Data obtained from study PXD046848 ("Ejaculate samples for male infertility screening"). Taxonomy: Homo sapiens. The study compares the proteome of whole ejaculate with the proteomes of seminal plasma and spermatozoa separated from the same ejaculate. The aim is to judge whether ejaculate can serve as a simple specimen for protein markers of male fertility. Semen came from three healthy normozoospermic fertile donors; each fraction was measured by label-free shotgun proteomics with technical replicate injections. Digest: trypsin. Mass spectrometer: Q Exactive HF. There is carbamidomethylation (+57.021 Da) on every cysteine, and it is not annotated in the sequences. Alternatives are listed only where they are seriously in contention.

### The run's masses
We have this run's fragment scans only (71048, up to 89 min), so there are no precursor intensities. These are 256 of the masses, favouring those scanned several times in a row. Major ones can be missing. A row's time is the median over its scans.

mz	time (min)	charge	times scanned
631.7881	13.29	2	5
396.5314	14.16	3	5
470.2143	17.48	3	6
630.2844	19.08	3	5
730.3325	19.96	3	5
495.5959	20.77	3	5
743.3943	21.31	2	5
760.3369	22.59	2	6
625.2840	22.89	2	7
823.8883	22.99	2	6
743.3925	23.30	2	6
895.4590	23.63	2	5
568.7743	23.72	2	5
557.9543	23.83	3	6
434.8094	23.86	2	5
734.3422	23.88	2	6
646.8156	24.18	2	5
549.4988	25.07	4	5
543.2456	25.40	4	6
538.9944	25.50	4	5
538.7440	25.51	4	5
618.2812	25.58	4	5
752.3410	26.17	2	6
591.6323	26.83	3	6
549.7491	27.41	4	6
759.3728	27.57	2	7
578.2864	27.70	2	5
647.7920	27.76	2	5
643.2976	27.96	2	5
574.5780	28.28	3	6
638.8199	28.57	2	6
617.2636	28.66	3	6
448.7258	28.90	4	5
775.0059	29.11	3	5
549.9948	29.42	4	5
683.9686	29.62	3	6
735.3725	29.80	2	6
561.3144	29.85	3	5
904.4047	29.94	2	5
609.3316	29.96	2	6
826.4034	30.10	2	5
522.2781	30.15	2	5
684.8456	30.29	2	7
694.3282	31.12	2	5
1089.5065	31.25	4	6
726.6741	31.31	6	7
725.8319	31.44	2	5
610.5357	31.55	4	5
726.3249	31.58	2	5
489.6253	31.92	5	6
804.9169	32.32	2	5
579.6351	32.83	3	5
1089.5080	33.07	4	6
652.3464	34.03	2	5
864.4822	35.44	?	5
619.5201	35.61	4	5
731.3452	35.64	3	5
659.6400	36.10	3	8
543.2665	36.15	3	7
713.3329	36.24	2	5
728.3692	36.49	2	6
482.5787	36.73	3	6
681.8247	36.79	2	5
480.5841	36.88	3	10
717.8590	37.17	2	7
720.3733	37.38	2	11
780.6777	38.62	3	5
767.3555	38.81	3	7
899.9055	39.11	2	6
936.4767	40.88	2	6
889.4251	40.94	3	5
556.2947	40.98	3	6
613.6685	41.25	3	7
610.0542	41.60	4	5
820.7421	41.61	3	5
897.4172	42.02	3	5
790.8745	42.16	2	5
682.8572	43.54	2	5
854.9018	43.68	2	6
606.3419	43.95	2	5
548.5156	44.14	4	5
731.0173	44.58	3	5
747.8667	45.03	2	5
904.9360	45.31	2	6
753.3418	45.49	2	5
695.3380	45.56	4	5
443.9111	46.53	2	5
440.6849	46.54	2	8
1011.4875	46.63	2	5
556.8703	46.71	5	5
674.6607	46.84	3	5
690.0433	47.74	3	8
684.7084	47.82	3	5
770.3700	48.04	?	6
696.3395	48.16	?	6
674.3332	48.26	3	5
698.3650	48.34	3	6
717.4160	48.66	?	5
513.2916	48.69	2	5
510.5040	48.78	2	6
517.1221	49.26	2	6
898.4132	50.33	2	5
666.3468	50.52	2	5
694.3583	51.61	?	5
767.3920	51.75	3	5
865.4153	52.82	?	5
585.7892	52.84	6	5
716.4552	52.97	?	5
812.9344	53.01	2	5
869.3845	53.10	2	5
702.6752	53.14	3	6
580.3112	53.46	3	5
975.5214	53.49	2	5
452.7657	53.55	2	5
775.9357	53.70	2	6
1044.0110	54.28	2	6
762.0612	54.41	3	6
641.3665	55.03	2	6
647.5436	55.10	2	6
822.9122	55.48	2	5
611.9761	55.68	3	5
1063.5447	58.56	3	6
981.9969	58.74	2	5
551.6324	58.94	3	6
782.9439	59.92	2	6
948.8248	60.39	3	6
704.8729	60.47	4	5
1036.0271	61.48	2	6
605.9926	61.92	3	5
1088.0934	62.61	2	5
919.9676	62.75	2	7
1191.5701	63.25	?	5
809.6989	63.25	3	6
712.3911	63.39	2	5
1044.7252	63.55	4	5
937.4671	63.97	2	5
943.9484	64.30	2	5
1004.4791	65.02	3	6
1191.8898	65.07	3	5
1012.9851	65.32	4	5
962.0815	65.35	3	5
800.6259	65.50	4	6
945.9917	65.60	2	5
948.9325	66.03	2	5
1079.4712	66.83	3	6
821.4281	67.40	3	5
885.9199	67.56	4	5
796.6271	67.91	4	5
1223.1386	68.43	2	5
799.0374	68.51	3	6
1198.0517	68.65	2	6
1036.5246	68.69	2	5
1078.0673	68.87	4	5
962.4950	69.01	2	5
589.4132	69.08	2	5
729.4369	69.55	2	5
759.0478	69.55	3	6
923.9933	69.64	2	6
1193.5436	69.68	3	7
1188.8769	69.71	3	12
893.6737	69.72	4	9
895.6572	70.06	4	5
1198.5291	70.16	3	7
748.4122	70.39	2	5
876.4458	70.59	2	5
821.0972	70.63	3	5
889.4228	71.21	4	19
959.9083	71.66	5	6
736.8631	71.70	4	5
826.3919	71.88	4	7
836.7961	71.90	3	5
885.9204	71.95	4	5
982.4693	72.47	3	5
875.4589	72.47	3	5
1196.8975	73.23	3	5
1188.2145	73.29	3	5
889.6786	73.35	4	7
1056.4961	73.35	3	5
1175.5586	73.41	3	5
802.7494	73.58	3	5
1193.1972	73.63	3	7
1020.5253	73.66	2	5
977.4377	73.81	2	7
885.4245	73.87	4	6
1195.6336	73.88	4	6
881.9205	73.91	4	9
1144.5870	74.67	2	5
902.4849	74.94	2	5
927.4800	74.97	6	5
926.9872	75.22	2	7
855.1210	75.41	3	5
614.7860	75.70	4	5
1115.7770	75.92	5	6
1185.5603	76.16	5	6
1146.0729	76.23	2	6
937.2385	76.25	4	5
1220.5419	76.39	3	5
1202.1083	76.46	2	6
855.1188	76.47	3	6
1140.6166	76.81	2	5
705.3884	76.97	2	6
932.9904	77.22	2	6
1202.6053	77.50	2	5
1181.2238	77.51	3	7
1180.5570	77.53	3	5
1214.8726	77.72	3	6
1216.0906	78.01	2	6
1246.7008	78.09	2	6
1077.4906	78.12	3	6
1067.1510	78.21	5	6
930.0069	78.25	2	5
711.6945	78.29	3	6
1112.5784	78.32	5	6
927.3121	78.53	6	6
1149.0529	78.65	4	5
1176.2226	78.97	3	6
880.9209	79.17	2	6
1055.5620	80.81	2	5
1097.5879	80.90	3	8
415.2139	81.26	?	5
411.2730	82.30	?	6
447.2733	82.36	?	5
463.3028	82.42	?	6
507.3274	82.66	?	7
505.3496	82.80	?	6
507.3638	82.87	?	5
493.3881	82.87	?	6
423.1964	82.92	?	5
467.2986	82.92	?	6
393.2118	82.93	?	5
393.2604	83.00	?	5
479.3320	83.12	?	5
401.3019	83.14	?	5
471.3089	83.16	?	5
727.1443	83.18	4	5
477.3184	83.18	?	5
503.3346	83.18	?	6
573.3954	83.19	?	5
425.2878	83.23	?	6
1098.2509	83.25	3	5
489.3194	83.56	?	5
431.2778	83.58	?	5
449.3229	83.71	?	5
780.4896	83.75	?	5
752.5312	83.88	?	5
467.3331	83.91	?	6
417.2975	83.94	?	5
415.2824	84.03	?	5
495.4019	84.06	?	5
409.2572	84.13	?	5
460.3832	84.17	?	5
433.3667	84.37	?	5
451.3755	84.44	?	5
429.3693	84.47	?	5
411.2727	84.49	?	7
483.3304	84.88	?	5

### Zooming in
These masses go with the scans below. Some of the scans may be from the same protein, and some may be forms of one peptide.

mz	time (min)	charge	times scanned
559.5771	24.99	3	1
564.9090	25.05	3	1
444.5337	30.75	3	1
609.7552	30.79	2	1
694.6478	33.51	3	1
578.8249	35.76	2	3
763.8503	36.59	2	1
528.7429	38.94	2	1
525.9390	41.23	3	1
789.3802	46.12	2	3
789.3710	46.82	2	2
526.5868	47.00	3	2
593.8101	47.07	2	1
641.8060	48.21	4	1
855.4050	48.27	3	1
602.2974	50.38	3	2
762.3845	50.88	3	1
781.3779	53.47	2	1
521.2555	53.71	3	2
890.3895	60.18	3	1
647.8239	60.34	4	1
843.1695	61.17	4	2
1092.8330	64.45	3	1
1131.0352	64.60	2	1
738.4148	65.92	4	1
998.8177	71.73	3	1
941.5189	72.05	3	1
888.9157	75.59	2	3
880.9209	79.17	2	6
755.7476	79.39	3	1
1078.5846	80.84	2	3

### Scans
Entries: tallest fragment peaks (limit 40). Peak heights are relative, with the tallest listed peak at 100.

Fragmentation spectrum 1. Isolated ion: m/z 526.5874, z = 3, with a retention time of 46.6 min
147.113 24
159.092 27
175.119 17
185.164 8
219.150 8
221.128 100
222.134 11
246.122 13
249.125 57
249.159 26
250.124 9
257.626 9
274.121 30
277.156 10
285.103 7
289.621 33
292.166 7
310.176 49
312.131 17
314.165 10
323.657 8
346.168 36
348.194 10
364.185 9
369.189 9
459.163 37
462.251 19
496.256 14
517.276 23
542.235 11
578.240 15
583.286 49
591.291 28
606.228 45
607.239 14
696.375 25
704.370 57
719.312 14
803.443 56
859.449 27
Suggested sequence: SSHM[Oxidation]FIYISWYK
Certainty: 99%
Identified fragments: y1 = 147.113 | immonium W = 159.092 | y2-H2O = 292.166 | y2 = 310.176 | b3 = 312.131 | int. YIS = 364.185 | b4 = 459.163 | y3 = 496.256 | b5-CH4SO = 542.235 | a5 = 578.240 | y4 = 583.286 | b5 = 606.228 | y5 = 696.375 | b6 = 719.312 | y6 = 859.449

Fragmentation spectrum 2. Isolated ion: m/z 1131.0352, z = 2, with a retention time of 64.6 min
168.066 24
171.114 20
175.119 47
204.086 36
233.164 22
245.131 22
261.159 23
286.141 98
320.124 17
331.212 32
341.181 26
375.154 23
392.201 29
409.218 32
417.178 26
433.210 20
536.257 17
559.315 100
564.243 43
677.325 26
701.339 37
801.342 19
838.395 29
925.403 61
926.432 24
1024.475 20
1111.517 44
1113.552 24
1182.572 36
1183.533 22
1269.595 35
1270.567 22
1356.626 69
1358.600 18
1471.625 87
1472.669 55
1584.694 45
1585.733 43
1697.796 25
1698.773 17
Suggested sequence: GDLMFLLDSSASVSHYEFSR
Certainty: 99%
Identified fragments: y1 = 175.119 | int. FL-CO = 233.164 | int. LM = 245.131 | int. FL = 261.159 | b3 = 286.141 | int. LMF = 392.201 | y3 = 409.218 | b4 = 417.178 | a5 = 536.257 | b5 = 564.243 | b6 = 677.325 | y5 = 701.339 | y6 = 838.395 | y7 = 925.403 | y8 = 1024.475 | y9 = 1111.517 | y10 = 1182.572 | y11 = 1269.595 | y12 = 1356.626 | y13 = 1471.625 | y15 = 1697.796

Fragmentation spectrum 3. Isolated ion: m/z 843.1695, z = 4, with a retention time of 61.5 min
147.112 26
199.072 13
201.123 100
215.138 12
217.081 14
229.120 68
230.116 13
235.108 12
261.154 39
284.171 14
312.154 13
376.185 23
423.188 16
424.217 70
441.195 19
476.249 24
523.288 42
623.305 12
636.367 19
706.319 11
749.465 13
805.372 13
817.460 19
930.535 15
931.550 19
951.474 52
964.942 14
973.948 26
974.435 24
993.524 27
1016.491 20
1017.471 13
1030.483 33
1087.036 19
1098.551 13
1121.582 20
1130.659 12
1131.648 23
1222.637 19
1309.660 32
Suggested sequence: SGPQDHVFIYFTDHGSTGILVFPNEDLHVK
Certainty: 60%
Identified fragments: y1 = 147.112 | y8++ = 476.249 | int. PNEDLH = 706.319 | y8 = 951.474 | b18-H2O++ = 964.942 | b18++ = 973.948 | b19++ = 1030.483 | b20++ = 1087.036 | y9 = 1098.551

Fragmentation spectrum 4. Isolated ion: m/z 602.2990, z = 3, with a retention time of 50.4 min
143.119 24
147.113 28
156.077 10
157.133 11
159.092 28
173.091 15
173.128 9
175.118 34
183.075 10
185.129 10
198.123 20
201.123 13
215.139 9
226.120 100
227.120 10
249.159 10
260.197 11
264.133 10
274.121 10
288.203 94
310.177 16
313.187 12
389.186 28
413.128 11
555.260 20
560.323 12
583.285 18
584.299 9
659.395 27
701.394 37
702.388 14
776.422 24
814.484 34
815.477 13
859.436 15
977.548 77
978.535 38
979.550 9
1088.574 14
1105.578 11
Compared with scan 1, this peptide measures about 227.13 Da heavier. Recurring here: that scan's y1, y2, y4 and y6.
Suggested sequence: DKSSHMFIYISWYK
Certainty: 90%
Identified fragments: y1 = 147.113 | immonium W = 159.092 | b2-H2O = 226.120 | y2 = 310.177 | int. MFIY = 555.260 | y4 = 583.285 | y6 = 859.436

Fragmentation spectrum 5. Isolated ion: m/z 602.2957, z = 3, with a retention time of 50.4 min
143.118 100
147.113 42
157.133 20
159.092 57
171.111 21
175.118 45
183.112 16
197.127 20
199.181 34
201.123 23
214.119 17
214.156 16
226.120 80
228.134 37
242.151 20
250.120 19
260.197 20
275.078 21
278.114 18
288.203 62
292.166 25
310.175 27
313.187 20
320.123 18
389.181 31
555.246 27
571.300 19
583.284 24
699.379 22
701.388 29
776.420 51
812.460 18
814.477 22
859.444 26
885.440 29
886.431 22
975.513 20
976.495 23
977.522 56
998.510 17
Same precursor as scan 4 and at about the same time. Shared peaks include that scan's y1, y2, y4 and y6.
Suggested sequence: DKSSHMFIYISWYK
Certainty: 90%
Identified fragments: y1 = 147.113 | immonium W = 159.092 | b2-H2O = 226.120 | y2-H2O = 292.166 | y2 = 310.175 | b5 = 555.246 | y4 = 583.284 | y6 = 859.444

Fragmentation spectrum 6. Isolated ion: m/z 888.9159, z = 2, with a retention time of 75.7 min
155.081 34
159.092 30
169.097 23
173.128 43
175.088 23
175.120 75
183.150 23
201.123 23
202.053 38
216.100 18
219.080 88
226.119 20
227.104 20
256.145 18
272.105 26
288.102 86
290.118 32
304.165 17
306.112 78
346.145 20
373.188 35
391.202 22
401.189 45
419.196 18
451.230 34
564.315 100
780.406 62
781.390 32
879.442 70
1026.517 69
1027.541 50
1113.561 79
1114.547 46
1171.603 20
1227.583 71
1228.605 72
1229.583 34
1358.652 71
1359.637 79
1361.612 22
Suggested sequence: AM[Oxidation]SIMNSFVTDIFER
Certainty: 99%
Identified fragments: b2-CH4SO = 155.081 | int. SI-CO = 173.128 | y1 = 175.120 | int. SI = 201.123 | b2 = 219.080 | b3-H2O = 288.102 | y2 = 304.165 | b3 = 306.112 | a4 = 391.202 | b4-H2O = 401.189 | b4 = 419.196 | y3 = 451.230 | y4 = 564.315 | y7 = 879.442 | y8 = 1026.517 | y9 = 1113.561 | y10 = 1227.583 | y11 = 1358.652

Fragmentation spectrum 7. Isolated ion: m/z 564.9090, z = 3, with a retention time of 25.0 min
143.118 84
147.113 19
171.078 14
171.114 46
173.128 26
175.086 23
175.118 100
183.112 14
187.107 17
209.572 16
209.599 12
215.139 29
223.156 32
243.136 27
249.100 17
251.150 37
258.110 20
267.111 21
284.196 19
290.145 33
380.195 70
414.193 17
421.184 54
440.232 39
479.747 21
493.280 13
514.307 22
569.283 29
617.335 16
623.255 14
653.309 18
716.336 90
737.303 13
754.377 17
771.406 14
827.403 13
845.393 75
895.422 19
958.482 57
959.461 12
Suggested sequence: IEHICTSDNWM[Oxidation]DR
Certainty: 95%
Other possibilities: IEHICTSDNW[Oxidation]MDR, 5%
Too few site-determining ions to place the modification firmly.
Identified fragments, assuming the first: y1 = 175.118 | a2 = 215.139 | b2 = 243.136 | y2 = 290.145 | b3 = 380.195 | b4 = 493.280 | y4 = 623.255 | b5 = 653.309 | y5 = 737.303

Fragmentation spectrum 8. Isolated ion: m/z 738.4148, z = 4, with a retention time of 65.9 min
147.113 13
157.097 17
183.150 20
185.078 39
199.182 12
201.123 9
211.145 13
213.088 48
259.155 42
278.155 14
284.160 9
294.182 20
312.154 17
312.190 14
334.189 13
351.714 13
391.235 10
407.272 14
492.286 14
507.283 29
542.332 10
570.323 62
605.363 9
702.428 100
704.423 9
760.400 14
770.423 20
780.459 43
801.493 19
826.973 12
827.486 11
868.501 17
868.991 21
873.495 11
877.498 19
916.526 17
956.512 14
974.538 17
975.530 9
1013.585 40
Suggested sequence: KASSPVPLPPVTHLDLTPSPDVPLTIMK
Certainty: 99%
Identified fragments: y1 = 147.113 | int. PL-CO = 183.150 | int. VT = 201.123 | int. PL = 211.145 | int. PD = 213.088 | y2 = 278.155 | int. SPV = 284.160 | y5-H2O++ = 294.182 | int. PDV = 312.154 | int. LTP = 312.190 | b7++ = 334.189 | y6++ = 351.714 | y3 = 391.235 | y4 = 492.286 | y9++ = 507.283 | a6 = 542.332 | b6 = 570.323 | y5 = 605.363 | y6 = 702.428 | b15++ = 770.423 | b8 = 780.459 | y7 = 801.493 | b16++ = 826.973 | b17-H2O++ = 868.501 | b17-NH3++ = 868.991 | b9 = 877.498 | y8 = 916.526 | y9 = 1013.585

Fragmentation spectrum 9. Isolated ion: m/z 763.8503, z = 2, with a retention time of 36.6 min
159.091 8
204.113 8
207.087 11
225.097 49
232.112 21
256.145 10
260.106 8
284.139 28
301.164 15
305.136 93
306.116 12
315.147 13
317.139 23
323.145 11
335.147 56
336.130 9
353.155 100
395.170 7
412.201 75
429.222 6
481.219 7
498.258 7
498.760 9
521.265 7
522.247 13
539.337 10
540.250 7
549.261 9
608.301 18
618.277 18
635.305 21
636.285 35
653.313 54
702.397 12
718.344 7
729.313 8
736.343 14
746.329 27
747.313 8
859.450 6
Suggested sequence: CVESFSDYPPLGR
Certainty: 55%
Identified fragments: a2 = 232.112 | b2 = 260.106 | y5 = 539.337 | y6 = 702.397

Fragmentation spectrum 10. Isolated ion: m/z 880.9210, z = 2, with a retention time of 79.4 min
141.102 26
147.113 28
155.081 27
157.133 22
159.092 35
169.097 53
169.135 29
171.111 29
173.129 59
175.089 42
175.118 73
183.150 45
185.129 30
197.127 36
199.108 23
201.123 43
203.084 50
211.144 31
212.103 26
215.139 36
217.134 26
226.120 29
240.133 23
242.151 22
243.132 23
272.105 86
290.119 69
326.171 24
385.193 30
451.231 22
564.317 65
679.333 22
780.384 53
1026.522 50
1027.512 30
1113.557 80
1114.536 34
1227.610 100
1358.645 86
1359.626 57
Relative to scan 6, the neutral mass is about 15.99 Da lighter. The peaks in common include scan 6's y1, y3, y4, y8, y9, y10 and y11. Shifted by that mass: scan 6's b2 to 203.084, b3 to 290.119.
Suggested sequence: AMSIMNSFVTDIFER
Certainty: 99%
Identified fragments: int. SI-CO = 173.129 | a2 = 175.089 | y1 = 175.118 | int. SI = 201.123 | b2 = 203.084 | b3-H2O = 272.105 | b3 = 290.119 | b4-H2O = 385.193 | y3 = 451.231 | y4 = 564.317 | y5 = 679.333 | y6 = 780.384 | y8 = 1026.522 | y9 = 1113.557 | y10 = 1227.610 | y11 = 1358.645

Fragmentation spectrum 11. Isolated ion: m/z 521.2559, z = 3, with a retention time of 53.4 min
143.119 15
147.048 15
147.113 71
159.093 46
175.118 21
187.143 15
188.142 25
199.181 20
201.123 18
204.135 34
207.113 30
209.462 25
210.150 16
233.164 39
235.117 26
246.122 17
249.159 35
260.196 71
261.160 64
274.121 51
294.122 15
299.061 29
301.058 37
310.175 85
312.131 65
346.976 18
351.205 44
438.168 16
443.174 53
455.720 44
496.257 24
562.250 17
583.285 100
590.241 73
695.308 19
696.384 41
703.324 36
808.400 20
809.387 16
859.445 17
Relative to scan 1, this peptide measures about 15.99 Da lighter. Shared peaks include that scan's b3, y1, y2, y3, y4, y5 and y6. Moved by the same mass: scan 1's b4 to 443.174, b5 to 590.241, b6 to 703.324.
Suggested sequence: SSHMFIYISWYK
Certainty: 99%
Identified fragments: y1 = 147.113 | immonium W = 159.093 | int. IS = 201.123 | int. FI-CO = 233.164 | int. SW-CO = 246.122 | int. FI = 261.160 | int. SW = 274.121 | b3-H2O = 294.122 | y2 = 310.175 | b3 = 312.131 | b4 = 443.174 | y3 = 496.257 | a5 = 562.250 | y4 = 583.285 | b5 = 590.241 | y5 = 696.384 | b6 = 703.324 | y6 = 859.445

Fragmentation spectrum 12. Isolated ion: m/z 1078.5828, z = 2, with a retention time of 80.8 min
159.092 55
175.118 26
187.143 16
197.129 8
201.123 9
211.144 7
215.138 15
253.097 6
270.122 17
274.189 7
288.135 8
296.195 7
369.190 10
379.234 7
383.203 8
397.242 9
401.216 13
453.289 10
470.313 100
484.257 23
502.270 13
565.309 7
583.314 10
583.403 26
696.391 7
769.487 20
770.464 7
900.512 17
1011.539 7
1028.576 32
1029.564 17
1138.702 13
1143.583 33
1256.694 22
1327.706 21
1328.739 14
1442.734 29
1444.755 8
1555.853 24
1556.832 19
Suggested sequence: TLWTVLDAIDQMWLPVVR
Certainty: 99%
Identified fragments: immonium W = 159.092 | y1 = 175.118 | a2 = 187.143 | b2-H2O = 197.129 | int. TV = 201.123 | int. LP = 211.144 | b2 = 215.138 | int. WT-H2O = 270.122 | y2 = 274.189 | int. WT = 288.135 | int. PVV = 296.195 | b3-H2O = 383.203 | b3 = 401.216 | y4-NH3 = 453.289 | y4 = 470.313 | b4-H2O = 484.257 | b4 = 502.270 | b5-H2O = 583.314 | y5 = 583.403 | y7 = 900.512 | y8-NH3 = 1011.539 | y8 = 1028.576 | y9 = 1143.583 | y10 = 1256.694 | y11 = 1327.706 | y12 = 1442.734 | y13 = 1555.853

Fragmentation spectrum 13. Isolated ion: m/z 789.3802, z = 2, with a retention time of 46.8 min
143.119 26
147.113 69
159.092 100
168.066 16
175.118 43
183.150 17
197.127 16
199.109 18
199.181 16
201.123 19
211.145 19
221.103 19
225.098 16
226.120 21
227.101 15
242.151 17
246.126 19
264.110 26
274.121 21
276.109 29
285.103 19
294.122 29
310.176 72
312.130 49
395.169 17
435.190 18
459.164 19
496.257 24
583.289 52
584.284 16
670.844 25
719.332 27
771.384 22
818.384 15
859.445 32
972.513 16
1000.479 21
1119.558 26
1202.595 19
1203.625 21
Same neutral mass as scan 1, in a different charge state and at about the same time. The peaks in common include scan 1's b3, b4, y1, y2, y3, y4 and y6.
Suggested sequence: SSHM[Oxidation]FIYISWYK
Certainty: 99%
Identified fragments: y1 = 147.113 | immonium W = 159.092 | int. IS = 201.123 | int. SH = 225.098 | int. SW = 274.121 | int. HM[Oxidation] = 285.103 | b3-H2O = 294.122 | y2 = 310.176 | b3 = 312.130 | b4-CH4SO = 395.169 | b4 = 459.164 | y3 = 496.257 | y4 = 583.289 | b6 = 719.332 | b7-CH4SO = 818.384 | y6 = 859.445 | y7 = 972.513

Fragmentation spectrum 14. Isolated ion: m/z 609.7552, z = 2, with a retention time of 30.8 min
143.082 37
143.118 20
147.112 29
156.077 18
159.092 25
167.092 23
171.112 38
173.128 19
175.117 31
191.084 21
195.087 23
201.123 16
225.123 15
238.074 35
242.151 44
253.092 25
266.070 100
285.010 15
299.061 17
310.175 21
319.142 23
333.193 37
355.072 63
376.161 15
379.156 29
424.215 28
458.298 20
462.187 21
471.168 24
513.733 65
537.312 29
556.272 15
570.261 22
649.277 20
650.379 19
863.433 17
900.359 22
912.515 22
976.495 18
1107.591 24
Suggested sequence: SMDHVCLGHY
Certainty: 70%
Identified fragments: a2 = 191.084 | y2 = 319.142 | y3 = 376.161 | b4 = 471.168 | y5 = 649.277 | b8 = 900.359

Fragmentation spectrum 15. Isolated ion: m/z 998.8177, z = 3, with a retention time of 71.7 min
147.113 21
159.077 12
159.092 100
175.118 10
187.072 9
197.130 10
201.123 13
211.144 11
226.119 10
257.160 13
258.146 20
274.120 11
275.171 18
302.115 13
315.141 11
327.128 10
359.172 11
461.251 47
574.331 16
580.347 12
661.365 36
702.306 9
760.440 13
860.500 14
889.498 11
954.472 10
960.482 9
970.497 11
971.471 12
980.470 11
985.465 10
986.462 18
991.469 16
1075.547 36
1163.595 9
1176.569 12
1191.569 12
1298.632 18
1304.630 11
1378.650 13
Suggested sequence: LGVGTGISN[Deamidated]GEVVDWMDSTGEEVSLWQK
Certainty: 50%
Other possibilities: LGVGTGISNGEVVDWMDSTGEEVSLWQK as its M+1 isotope, 40%
Deamidation and a 13C precursor both add about 1 Da.
Identified fragments, assuming the first: y1 = 147.113 | int. GT = 159.077 | immonium W = 159.092 | int. GE = 187.072 | int. IS = 201.123 | y2-H2O = 257.160 | y2-NH3 = 258.146 | int. DW-CO = 274.120 | y2 = 275.171 | int. DW = 302.115 | y3 = 461.251 | y4 = 574.331 | b7-H2O = 580.347 | y5 = 661.365 | y6 = 760.440 | b11 = 986.462 | y9 = 1075.547 | y10 = 1176.569 | y12 = 1378.650

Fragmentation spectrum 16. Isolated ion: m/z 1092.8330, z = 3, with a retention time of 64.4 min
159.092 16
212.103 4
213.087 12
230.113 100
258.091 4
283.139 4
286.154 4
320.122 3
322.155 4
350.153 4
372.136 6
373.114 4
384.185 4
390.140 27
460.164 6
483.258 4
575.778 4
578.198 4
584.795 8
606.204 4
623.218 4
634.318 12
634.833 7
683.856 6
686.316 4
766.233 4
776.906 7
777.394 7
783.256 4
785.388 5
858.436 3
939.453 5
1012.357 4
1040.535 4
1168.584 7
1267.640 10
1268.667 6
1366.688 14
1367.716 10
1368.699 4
Suggested sequence: TPNAVVGHYTQVVWYSSYLVGCGNAYCPN
Certainty: 90%
Identified fragments: immonium W = 159.092 | y2-H2O = 212.103 | y2-NH3 = 213.087 | y2 = 230.113 | int. CP = 258.091 | int. PNA = 283.139 | int. VW = 286.154 | y3-NH3 = 373.114 | b4 = 384.185 | y3 = 390.140 | b5 = 483.258 | b11-H2O++ = 575.778 | b11++ = 584.795 | b12++ = 634.318 | b13++ = 683.856 | b14++ = 776.906 | b15++ = 858.436 | b9 = 939.453 | y9 = 1012.357 | b10 = 1040.535 | b11 = 1168.584 | b12 = 1267.640 | b13 = 1366.688

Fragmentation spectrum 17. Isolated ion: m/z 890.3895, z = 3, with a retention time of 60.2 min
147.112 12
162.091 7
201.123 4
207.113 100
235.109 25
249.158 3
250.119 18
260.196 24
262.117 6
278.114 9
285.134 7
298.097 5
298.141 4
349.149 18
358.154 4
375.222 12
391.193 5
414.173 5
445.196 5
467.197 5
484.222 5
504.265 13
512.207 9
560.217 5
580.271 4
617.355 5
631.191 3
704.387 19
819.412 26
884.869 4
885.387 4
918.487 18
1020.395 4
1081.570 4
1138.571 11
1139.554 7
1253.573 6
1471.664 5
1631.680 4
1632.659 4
Suggested sequence: SFNYIEFHCSMDGYVDSIEDLK
Certainty: 99%
Identified fragments: y1 = 147.112 | int. SI = 201.123 | a2 = 207.113 | b2 = 235.109 | int. NY-CO = 250.119 | y2 = 260.196 | int. FN = 262.117 | int. NY = 278.114 | int. FH = 285.134 | int. HC = 298.097 | b3 = 349.149 | y3 = 375.222 | int. NYI = 391.193 | a4 = 484.222 | y4 = 504.265 | b4 = 512.207 | y5 = 617.355 | y6 = 704.387 | y7 = 819.412 | y15++ = 884.869 | y8 = 918.487 | y10 = 1138.571 | y11 = 1253.573 | y13 = 1471.664 | y14 = 1631.680

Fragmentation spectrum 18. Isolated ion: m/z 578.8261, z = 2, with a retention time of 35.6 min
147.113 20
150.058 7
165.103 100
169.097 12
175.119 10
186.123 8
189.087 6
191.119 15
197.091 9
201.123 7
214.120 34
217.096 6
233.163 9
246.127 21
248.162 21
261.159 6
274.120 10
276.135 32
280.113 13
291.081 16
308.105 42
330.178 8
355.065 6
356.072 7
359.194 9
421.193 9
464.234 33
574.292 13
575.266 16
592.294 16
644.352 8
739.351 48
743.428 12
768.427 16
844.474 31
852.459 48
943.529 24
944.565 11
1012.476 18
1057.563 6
Suggested sequence: VNVTVRPGLAM
Certainty: 99%
Identified fragments: y1 = 150.058 | a2 = 186.123 | b2-NH3 = 197.091 | b2 = 214.120 | y6 = 644.352 | y7 = 743.428 | y8 = 844.474 | y9 = 943.529 | y10 = 1057.563

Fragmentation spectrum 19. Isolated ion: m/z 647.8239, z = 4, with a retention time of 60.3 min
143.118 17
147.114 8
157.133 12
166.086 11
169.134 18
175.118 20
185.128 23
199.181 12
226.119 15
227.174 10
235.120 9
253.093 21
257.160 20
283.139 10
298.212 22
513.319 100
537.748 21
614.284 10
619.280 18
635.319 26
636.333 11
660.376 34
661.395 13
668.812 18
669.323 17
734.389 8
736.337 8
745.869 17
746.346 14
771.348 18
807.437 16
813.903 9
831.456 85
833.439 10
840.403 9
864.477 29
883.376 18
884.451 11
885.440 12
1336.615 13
Suggested sequence: HDLFTPEPHYVPGYAGFFPQLR
Certainty: 99%
Identified fragments: y1 = 175.118 | int. PQ = 226.119 | b2 = 253.093 | y4++ = 257.160 | y4 = 513.319 | b9++ = 537.748 | b5 = 614.284 | b10++ = 619.280 | y5 = 660.376 | b11++ = 668.812 | b13++ = 745.869 | y6 = 807.437 | b7 = 840.403 | y7 = 864.477 | b11 = 1336.615

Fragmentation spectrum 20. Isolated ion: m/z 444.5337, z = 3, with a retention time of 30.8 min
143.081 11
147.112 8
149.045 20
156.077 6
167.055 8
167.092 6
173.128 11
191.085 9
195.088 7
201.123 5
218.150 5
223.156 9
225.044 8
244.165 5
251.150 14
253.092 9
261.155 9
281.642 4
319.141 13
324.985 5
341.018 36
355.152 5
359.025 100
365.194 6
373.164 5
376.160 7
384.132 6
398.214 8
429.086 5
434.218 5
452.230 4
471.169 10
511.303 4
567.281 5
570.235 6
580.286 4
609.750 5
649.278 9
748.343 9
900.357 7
Suggested sequence: LSMDHVCLGHY
Certainty: 90%
Identified fragments: a2 = 173.128 | b2 = 201.123 | y2 = 319.141 | y3 = 376.160 | y10++ = 609.750 | y5 = 649.278 | y6 = 748.343

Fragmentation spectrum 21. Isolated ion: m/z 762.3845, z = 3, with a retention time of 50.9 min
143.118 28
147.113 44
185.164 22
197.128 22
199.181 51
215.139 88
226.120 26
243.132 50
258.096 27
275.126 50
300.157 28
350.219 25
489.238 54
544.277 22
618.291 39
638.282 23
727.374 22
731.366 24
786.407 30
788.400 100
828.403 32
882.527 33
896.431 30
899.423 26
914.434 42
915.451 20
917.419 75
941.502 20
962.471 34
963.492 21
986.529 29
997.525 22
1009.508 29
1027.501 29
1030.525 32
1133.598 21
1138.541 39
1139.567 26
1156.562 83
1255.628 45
Suggested sequence: ELYLSHNGIEVIEGLENNNK
Certainty: 99%
Identified fragments: y1 = 147.113 | a2 = 215.139 | b2 = 243.132 | int. GIE = 300.157 | y4 = 489.238 | y5 = 618.291 | y6 = 731.366 | y7 = 788.400 | b8-H2O = 896.431 | y8-H2O = 899.423 | b8 = 914.434 | y8 = 917.419 | b9-H2O = 1009.508 | b9 = 1027.501 | y9 = 1030.525 | b10-H2O = 1138.541 | b10 = 1156.562 | b11 = 1255.628

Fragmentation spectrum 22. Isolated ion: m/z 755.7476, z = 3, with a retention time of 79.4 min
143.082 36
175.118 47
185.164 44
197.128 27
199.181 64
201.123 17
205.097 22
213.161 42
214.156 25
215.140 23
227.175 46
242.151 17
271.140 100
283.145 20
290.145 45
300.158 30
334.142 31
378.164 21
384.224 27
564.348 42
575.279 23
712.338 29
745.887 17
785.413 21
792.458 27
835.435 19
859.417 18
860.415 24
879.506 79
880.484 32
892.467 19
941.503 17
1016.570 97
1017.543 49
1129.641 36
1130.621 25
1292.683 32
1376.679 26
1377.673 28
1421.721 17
Suggested sequence: AAQIVLTFEYLHSLDLIYR
Certainty: 99%
Identified fragments: b2 = 143.082 | y1 = 175.118 | int. IV-CO = 185.164 | int. LT-H2O = 197.128 | int. LI-CO = 199.181 | int. SL = 201.123 | int. IV = 213.161 | int. QI-CO = 214.156 | int. LT = 215.140 | int. LI = 227.175 | int. QI = 242.151 | b3 = 271.140 | int. TFE = 378.164 | b4 = 384.224 | y4 = 564.348 | b14-NH3++ = 785.413 | y6 = 792.458 | y13++ = 835.435 | y7 = 879.506 | y15++ = 941.503 | y8 = 1016.570 | y9 = 1129.641 | y10 = 1292.683 | y11 = 1421.721

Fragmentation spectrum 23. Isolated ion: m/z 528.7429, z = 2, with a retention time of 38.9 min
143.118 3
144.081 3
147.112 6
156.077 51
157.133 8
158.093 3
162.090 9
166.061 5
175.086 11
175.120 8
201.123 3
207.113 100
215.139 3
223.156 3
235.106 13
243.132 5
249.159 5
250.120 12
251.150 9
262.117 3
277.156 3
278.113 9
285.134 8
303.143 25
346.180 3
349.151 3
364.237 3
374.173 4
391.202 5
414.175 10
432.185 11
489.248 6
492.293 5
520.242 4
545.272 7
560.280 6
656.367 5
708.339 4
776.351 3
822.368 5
Suggested sequence: SFNYIEFH
Certainty: 99%
Identified fragments: y1 = 156.077 | a2 = 207.113 | int. IE-CO = 215.139 | b2 = 235.106 | int. IE = 243.132 | int. YI-CO = 249.159 | int. NY-CO = 250.120 | int. FN = 262.117 | int. YI = 277.156 | int. NY = 278.113 | y2-H2O = 285.134 | y2 = 303.143 | b3 = 349.151 | y3-H2O = 414.175 | y3 = 432.185 | int. NYIE = 520.242 | y4 = 545.272 | y5 = 708.339 | y6 = 822.368

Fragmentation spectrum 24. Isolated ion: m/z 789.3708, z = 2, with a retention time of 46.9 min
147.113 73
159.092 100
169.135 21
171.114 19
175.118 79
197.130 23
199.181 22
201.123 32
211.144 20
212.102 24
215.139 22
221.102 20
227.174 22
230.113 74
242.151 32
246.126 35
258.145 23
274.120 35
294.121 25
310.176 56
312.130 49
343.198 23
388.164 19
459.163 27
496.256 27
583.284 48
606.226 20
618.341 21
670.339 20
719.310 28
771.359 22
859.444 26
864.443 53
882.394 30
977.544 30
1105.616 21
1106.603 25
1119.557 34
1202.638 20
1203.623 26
Same neutral mass as scan 1, at another charge and at about the same time. Recurring here: that scan's b4, b5, b6, y1, y2, y3, y4 and y6.
Suggested sequence: SSHM[Oxidation]FIYISWYK
Certainty: 90%
Identified fragments: y1 = 147.113 | immonium W = 159.092 | b3-H2O = 294.121 | y2 = 310.176 | b3 = 312.130 | b4 = 459.163 | y3 = 496.256 | y4 = 583.284 | b5 = 606.226 | b6 = 719.310 | y6 = 859.444 | b7 = 882.394

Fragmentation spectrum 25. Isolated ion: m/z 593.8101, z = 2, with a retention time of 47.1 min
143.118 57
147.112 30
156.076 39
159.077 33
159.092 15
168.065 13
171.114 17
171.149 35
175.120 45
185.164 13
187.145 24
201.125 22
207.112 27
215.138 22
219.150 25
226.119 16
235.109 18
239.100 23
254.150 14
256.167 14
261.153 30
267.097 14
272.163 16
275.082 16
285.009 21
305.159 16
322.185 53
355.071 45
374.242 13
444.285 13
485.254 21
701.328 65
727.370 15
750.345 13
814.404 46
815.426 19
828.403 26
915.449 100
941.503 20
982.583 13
Suggested sequence: TGITLSEYFR
Certainty: 99%
Identified fragments: b2 = 159.077 | y1 = 175.120 | b3-H2O = 254.150 | b3 = 272.163 | y2-NH3 = 305.159 | y2 = 322.185 | y3 = 485.254 | y5 = 701.328 | y6 = 814.404 | y7 = 915.449

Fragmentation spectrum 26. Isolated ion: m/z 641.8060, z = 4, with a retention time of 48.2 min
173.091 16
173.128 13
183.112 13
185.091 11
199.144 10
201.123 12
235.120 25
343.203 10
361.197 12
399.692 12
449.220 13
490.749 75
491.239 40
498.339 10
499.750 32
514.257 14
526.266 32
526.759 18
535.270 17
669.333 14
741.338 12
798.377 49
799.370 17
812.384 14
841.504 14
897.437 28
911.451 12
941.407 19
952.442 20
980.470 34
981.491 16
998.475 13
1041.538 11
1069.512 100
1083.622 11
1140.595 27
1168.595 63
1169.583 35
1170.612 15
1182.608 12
Suggested sequence: IPSITDPHFIDNCIEAHNEWR
Certainty: 60%
Identified fragments: y2 = 361.197 | y5 = 741.338 | y6 = 812.384 | y7 = 941.407

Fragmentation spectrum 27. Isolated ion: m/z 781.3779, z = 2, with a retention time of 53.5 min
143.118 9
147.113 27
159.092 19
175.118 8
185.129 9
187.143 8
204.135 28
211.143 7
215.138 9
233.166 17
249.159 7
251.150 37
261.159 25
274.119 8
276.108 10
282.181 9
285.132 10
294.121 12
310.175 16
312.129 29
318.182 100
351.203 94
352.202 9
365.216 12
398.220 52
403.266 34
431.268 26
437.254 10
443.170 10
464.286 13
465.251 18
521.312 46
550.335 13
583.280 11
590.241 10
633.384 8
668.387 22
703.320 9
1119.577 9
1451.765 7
The same neutral mass as scan 11, at another charge and at about the same time. Recurring here: scan 11's b3, b4, b5, b6, y1, y2 and y4.
Suggested sequence: SSHMFIYISWYK
Certainty: 99%
Identified fragments: y1 = 147.113 | immonium W = 159.092 | b3-H2O = 294.121 | y2 = 310.175 | b3 = 312.129 | b4 = 443.170 | y4 = 583.280 | b5 = 590.241 | b6 = 703.320 | y8 = 1119.577

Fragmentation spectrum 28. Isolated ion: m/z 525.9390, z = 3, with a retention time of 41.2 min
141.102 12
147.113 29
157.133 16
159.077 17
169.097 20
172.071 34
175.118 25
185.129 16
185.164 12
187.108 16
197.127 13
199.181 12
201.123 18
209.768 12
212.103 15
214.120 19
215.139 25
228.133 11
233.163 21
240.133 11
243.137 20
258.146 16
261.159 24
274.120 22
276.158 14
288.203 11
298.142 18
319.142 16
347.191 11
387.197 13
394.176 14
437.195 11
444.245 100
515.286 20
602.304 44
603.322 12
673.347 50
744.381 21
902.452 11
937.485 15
Suggested sequence: GNFLELSAAASAPAEK
Certainty: 99%
Identified fragments: int. AP-CO = 141.102 | y1 = 147.113 | int. SA = 159.077 | int. AP = 169.097 | b2 = 172.071 | int. LS = 201.123 | int. AAA = 214.120 | int. FL-CO = 233.163 | int. APA = 240.133 | y5++ = 258.146 | int. FL = 261.159 | y2 = 276.158 | int. PAE = 298.142 | b3 = 319.142 | y3 = 347.191 | y4 = 444.245 | y5 = 515.286 | y6 = 602.304 | y7 = 673.347 | y8 = 744.381 | y10 = 902.452

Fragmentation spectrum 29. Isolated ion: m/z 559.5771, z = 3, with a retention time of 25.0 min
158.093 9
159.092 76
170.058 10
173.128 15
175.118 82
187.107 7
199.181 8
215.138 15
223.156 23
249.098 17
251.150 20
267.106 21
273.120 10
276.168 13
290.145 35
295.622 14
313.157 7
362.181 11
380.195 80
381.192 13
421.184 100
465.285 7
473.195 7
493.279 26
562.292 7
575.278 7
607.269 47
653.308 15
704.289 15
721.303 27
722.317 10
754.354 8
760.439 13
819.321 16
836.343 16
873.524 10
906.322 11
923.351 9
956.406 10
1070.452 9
Relative to scan 7, this peptide measures about 16.00 Da lighter. Recurring here: that scan's b3, b4, b5, y1 and y2. Moved by the same mass: that scan's y4 to 607.269, y5 to 721.303.
Suggested sequence: IEHICTSDNWMDR
Certainty: 99%
Identified fragments: y1-NH3 = 158.093 | immonium W = 159.092 | y1 = 175.118 | a2 = 215.138 | int. HI-CO = 223.156 | int. EH-H2O = 249.098 | int. HI = 251.150 | int. EH = 267.106 | y2-NH3 = 273.120 | y2 = 290.145 | y4-NH3++ = 295.622 | b3-H2O = 362.181 | b3 = 380.195 | y3 = 421.184 | b4 = 493.279 | y4 = 607.269 | b5 = 653.308 | y5-NH3 = 704.289 | y5 = 721.303 | b6 = 754.354 | y6-NH3 = 819.321 | y6 = 836.343 | y7 = 923.351 | b8 = 956.406 | b9 = 1070.452

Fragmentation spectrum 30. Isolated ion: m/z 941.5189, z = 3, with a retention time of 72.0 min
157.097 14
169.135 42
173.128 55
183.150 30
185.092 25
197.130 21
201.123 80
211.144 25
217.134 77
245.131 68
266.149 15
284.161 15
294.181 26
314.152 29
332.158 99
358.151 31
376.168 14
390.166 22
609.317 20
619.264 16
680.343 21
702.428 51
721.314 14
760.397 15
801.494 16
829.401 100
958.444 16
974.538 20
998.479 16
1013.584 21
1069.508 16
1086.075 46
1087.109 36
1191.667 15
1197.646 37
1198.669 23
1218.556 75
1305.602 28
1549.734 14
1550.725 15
Compared with scan 8, this peptide measures about 128.10 Da lighter. The peaks in common include scan 8's y6, y7 and y9.
Suggested sequence: ASSPVPLPPVTHLDLTPSPDVPLTIMK
Certainty: 60%
Identified fragments: y5-H2O++ = 294.181 | y6 = 702.428 | y7 = 801.494 | y9 = 1013.584 | y20++ = 1086.075 | y11 = 1197.646

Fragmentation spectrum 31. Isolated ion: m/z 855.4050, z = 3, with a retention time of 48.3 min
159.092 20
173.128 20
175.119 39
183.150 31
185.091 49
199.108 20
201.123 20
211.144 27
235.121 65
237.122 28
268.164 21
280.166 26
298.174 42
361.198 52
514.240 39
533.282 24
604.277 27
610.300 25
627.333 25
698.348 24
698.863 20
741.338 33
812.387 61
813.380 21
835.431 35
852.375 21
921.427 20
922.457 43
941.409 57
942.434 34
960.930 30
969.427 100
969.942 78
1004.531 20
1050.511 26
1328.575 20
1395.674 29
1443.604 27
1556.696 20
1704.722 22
Suggested sequence: IPSITDPHFIDNCIEAHNEWR
Certainty: 99%
Identified fragments: immonium W = 159.092 | int. SI-CO = 173.128 | y1 = 175.119 | a2 = 183.150 | int. PS = 185.091 | int. SI = 201.123 | b2 = 211.144 | b3-H2O = 280.166 | b3 = 298.174 | y2 = 361.198 | y4 = 604.277 | int. PHFID = 610.300 | b6 = 627.333 | y5 = 741.338 | y6 = 812.387 | y13++ = 852.375 | y7 = 941.409 | y15-NH3++ = 960.930 | y15++ = 969.427 | y10 = 1328.575 | y11 = 1443.604 | y12 = 1556.696

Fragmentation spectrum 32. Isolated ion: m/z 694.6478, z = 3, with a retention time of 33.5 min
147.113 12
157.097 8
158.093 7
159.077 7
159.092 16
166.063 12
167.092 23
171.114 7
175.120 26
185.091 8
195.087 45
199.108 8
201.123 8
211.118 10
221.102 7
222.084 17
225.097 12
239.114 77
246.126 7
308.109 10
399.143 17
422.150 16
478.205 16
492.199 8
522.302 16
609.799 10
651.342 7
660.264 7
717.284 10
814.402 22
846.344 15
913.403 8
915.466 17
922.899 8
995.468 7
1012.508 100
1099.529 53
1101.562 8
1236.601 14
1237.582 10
Suggested sequence: THCFNWHSPTYEYALR
Certainty: 99%
Identified fragments: int. SP-CO = 157.097 | y1-NH3 = 158.093 | immonium W = 159.092 | int. PT-CO = 171.114 | y1 = 175.120 | int. SP = 185.091 | int. PT = 199.108 | a2 = 211.118 | b2-H2O = 221.102 | int. HS = 225.097 | b2 = 239.114 | b3 = 399.143 | int. CFN = 422.150 | b7++ = 492.199 | y4 = 522.302 | y10-H2O++ = 609.799 | y5 = 651.342 | b5 = 660.264 | y6 = 814.402 | b6 = 846.344 | y14-H2O++ = 913.403 | y7 = 915.466 | y8-NH3 = 995.468 | y8 = 1012.508 | y9 = 1099.529 | y10 = 1236.601

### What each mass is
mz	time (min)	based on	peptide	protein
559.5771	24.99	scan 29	IEHICTSDNWMDR	EDDM3B
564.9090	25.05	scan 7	IEHICTSDNWM[Oxidation]DR (site uncertain)	EDDM3B
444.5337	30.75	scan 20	LSMDHVCLGHY	LGMN
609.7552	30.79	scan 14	SMDHVCLGHY (uncertain)	LGMN, if the peptide is right
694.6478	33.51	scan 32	THCFNWHSPTYEYALR	LGMN
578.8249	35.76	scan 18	VNVTVRPGLAM	DDT (or a close relative)
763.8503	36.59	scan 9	CVESFSDYPPLGR (uncertain)	EEF1A1 (or a close relative), if the peptide is right
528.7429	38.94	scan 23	SFNYIEFH	EDDM3B
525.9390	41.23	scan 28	GNFLELSAAASAPAEK	VWA1
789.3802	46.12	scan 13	SSHM[Oxidation]FIYISWYK	EDDM3B
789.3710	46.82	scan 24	SSHM[Oxidation]FIYISWYK	EDDM3B
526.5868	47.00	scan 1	SSHM[Oxidation]FIYISWYK	EDDM3B
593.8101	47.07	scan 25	TGITLSEYFR	ATP6V1A
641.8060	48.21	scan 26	IPSITDPHFIDNCIEAHNEWR (uncertain)	GLIPR1L1, if the peptide is right
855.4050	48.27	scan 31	IPSITDPHFIDNCIEAHNEWR	GLIPR1L1
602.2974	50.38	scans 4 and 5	DKSSHMFIYISWYK	EDDM3B
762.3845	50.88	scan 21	ELYLSHNGIEVIEGLENNNK	PPP1R7
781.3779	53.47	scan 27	SSHMFIYISWYK	EDDM3B
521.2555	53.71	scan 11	SSHMFIYISWYK	EDDM3B
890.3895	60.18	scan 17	SFNYIEFHCSMDGYVDSIEDLK	EDDM3B
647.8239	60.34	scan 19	HDLFTPEPHYVPGYAGFFPQLR	CIMIP2A
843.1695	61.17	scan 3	SGPQDHVFIYFTDHGSTGILVFPNEDLHVK (uncertain)	LGMN, if the peptide is right
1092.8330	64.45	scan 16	TPNAVVGHYTQVVWYSSYLVGCGNAYCPN	CRISP3
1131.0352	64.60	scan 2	GDLMFLLDSSASVSHYEFSR	VWA1
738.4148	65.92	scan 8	KASSPVPLPPVTHLDLTPSPDVPLTIMK	LGMN
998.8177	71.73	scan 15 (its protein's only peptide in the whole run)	LGVGTGISN[Deamidated]GEVVDWMDSTGEEVSLWQK (uncertain)	SYTL4 (rests on one peptide)
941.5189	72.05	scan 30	ASSPVPLPPVTHLDLTPSPDVPLTIMK (uncertain)	LGMN, if the peptide is right
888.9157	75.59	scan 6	AM[Oxidation]SIMNSFVTDIFER	H2BC1
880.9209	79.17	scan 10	AMSIMNSFVTDIFER	H2BC1
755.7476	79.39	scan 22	AAQIVLTFEYLHSLDLIYR	PRKACA (or a close relative)
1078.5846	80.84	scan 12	TLWTVLDAIDQMWLPVVR	PGAM1 (or a close relative)

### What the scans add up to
- Scans 1, 4, 5, 7, 11, 13, 17, 23, 24, 27 and 29: 5 peptides of Epididymal secretory protein E3-beta (EDDM3B, P56851). These scans cover residues 62-88 and 119-140 of its 147 residues.
- Scans 2 and 28: 2 peptides of von Willebrand factor A domain-containing protein 1 (VWA1, Q6PCB0). These scans cover residues 33-52 and 173-188 of its 445 residues.
- Scans 8, 20 and 32: 3 peptides of Legumain (LGMN, Q99538). These scans cover residues 289-316, 388-403 and 423-433 of its 433 residues. Scans 3, 14 and 30 may belong here too.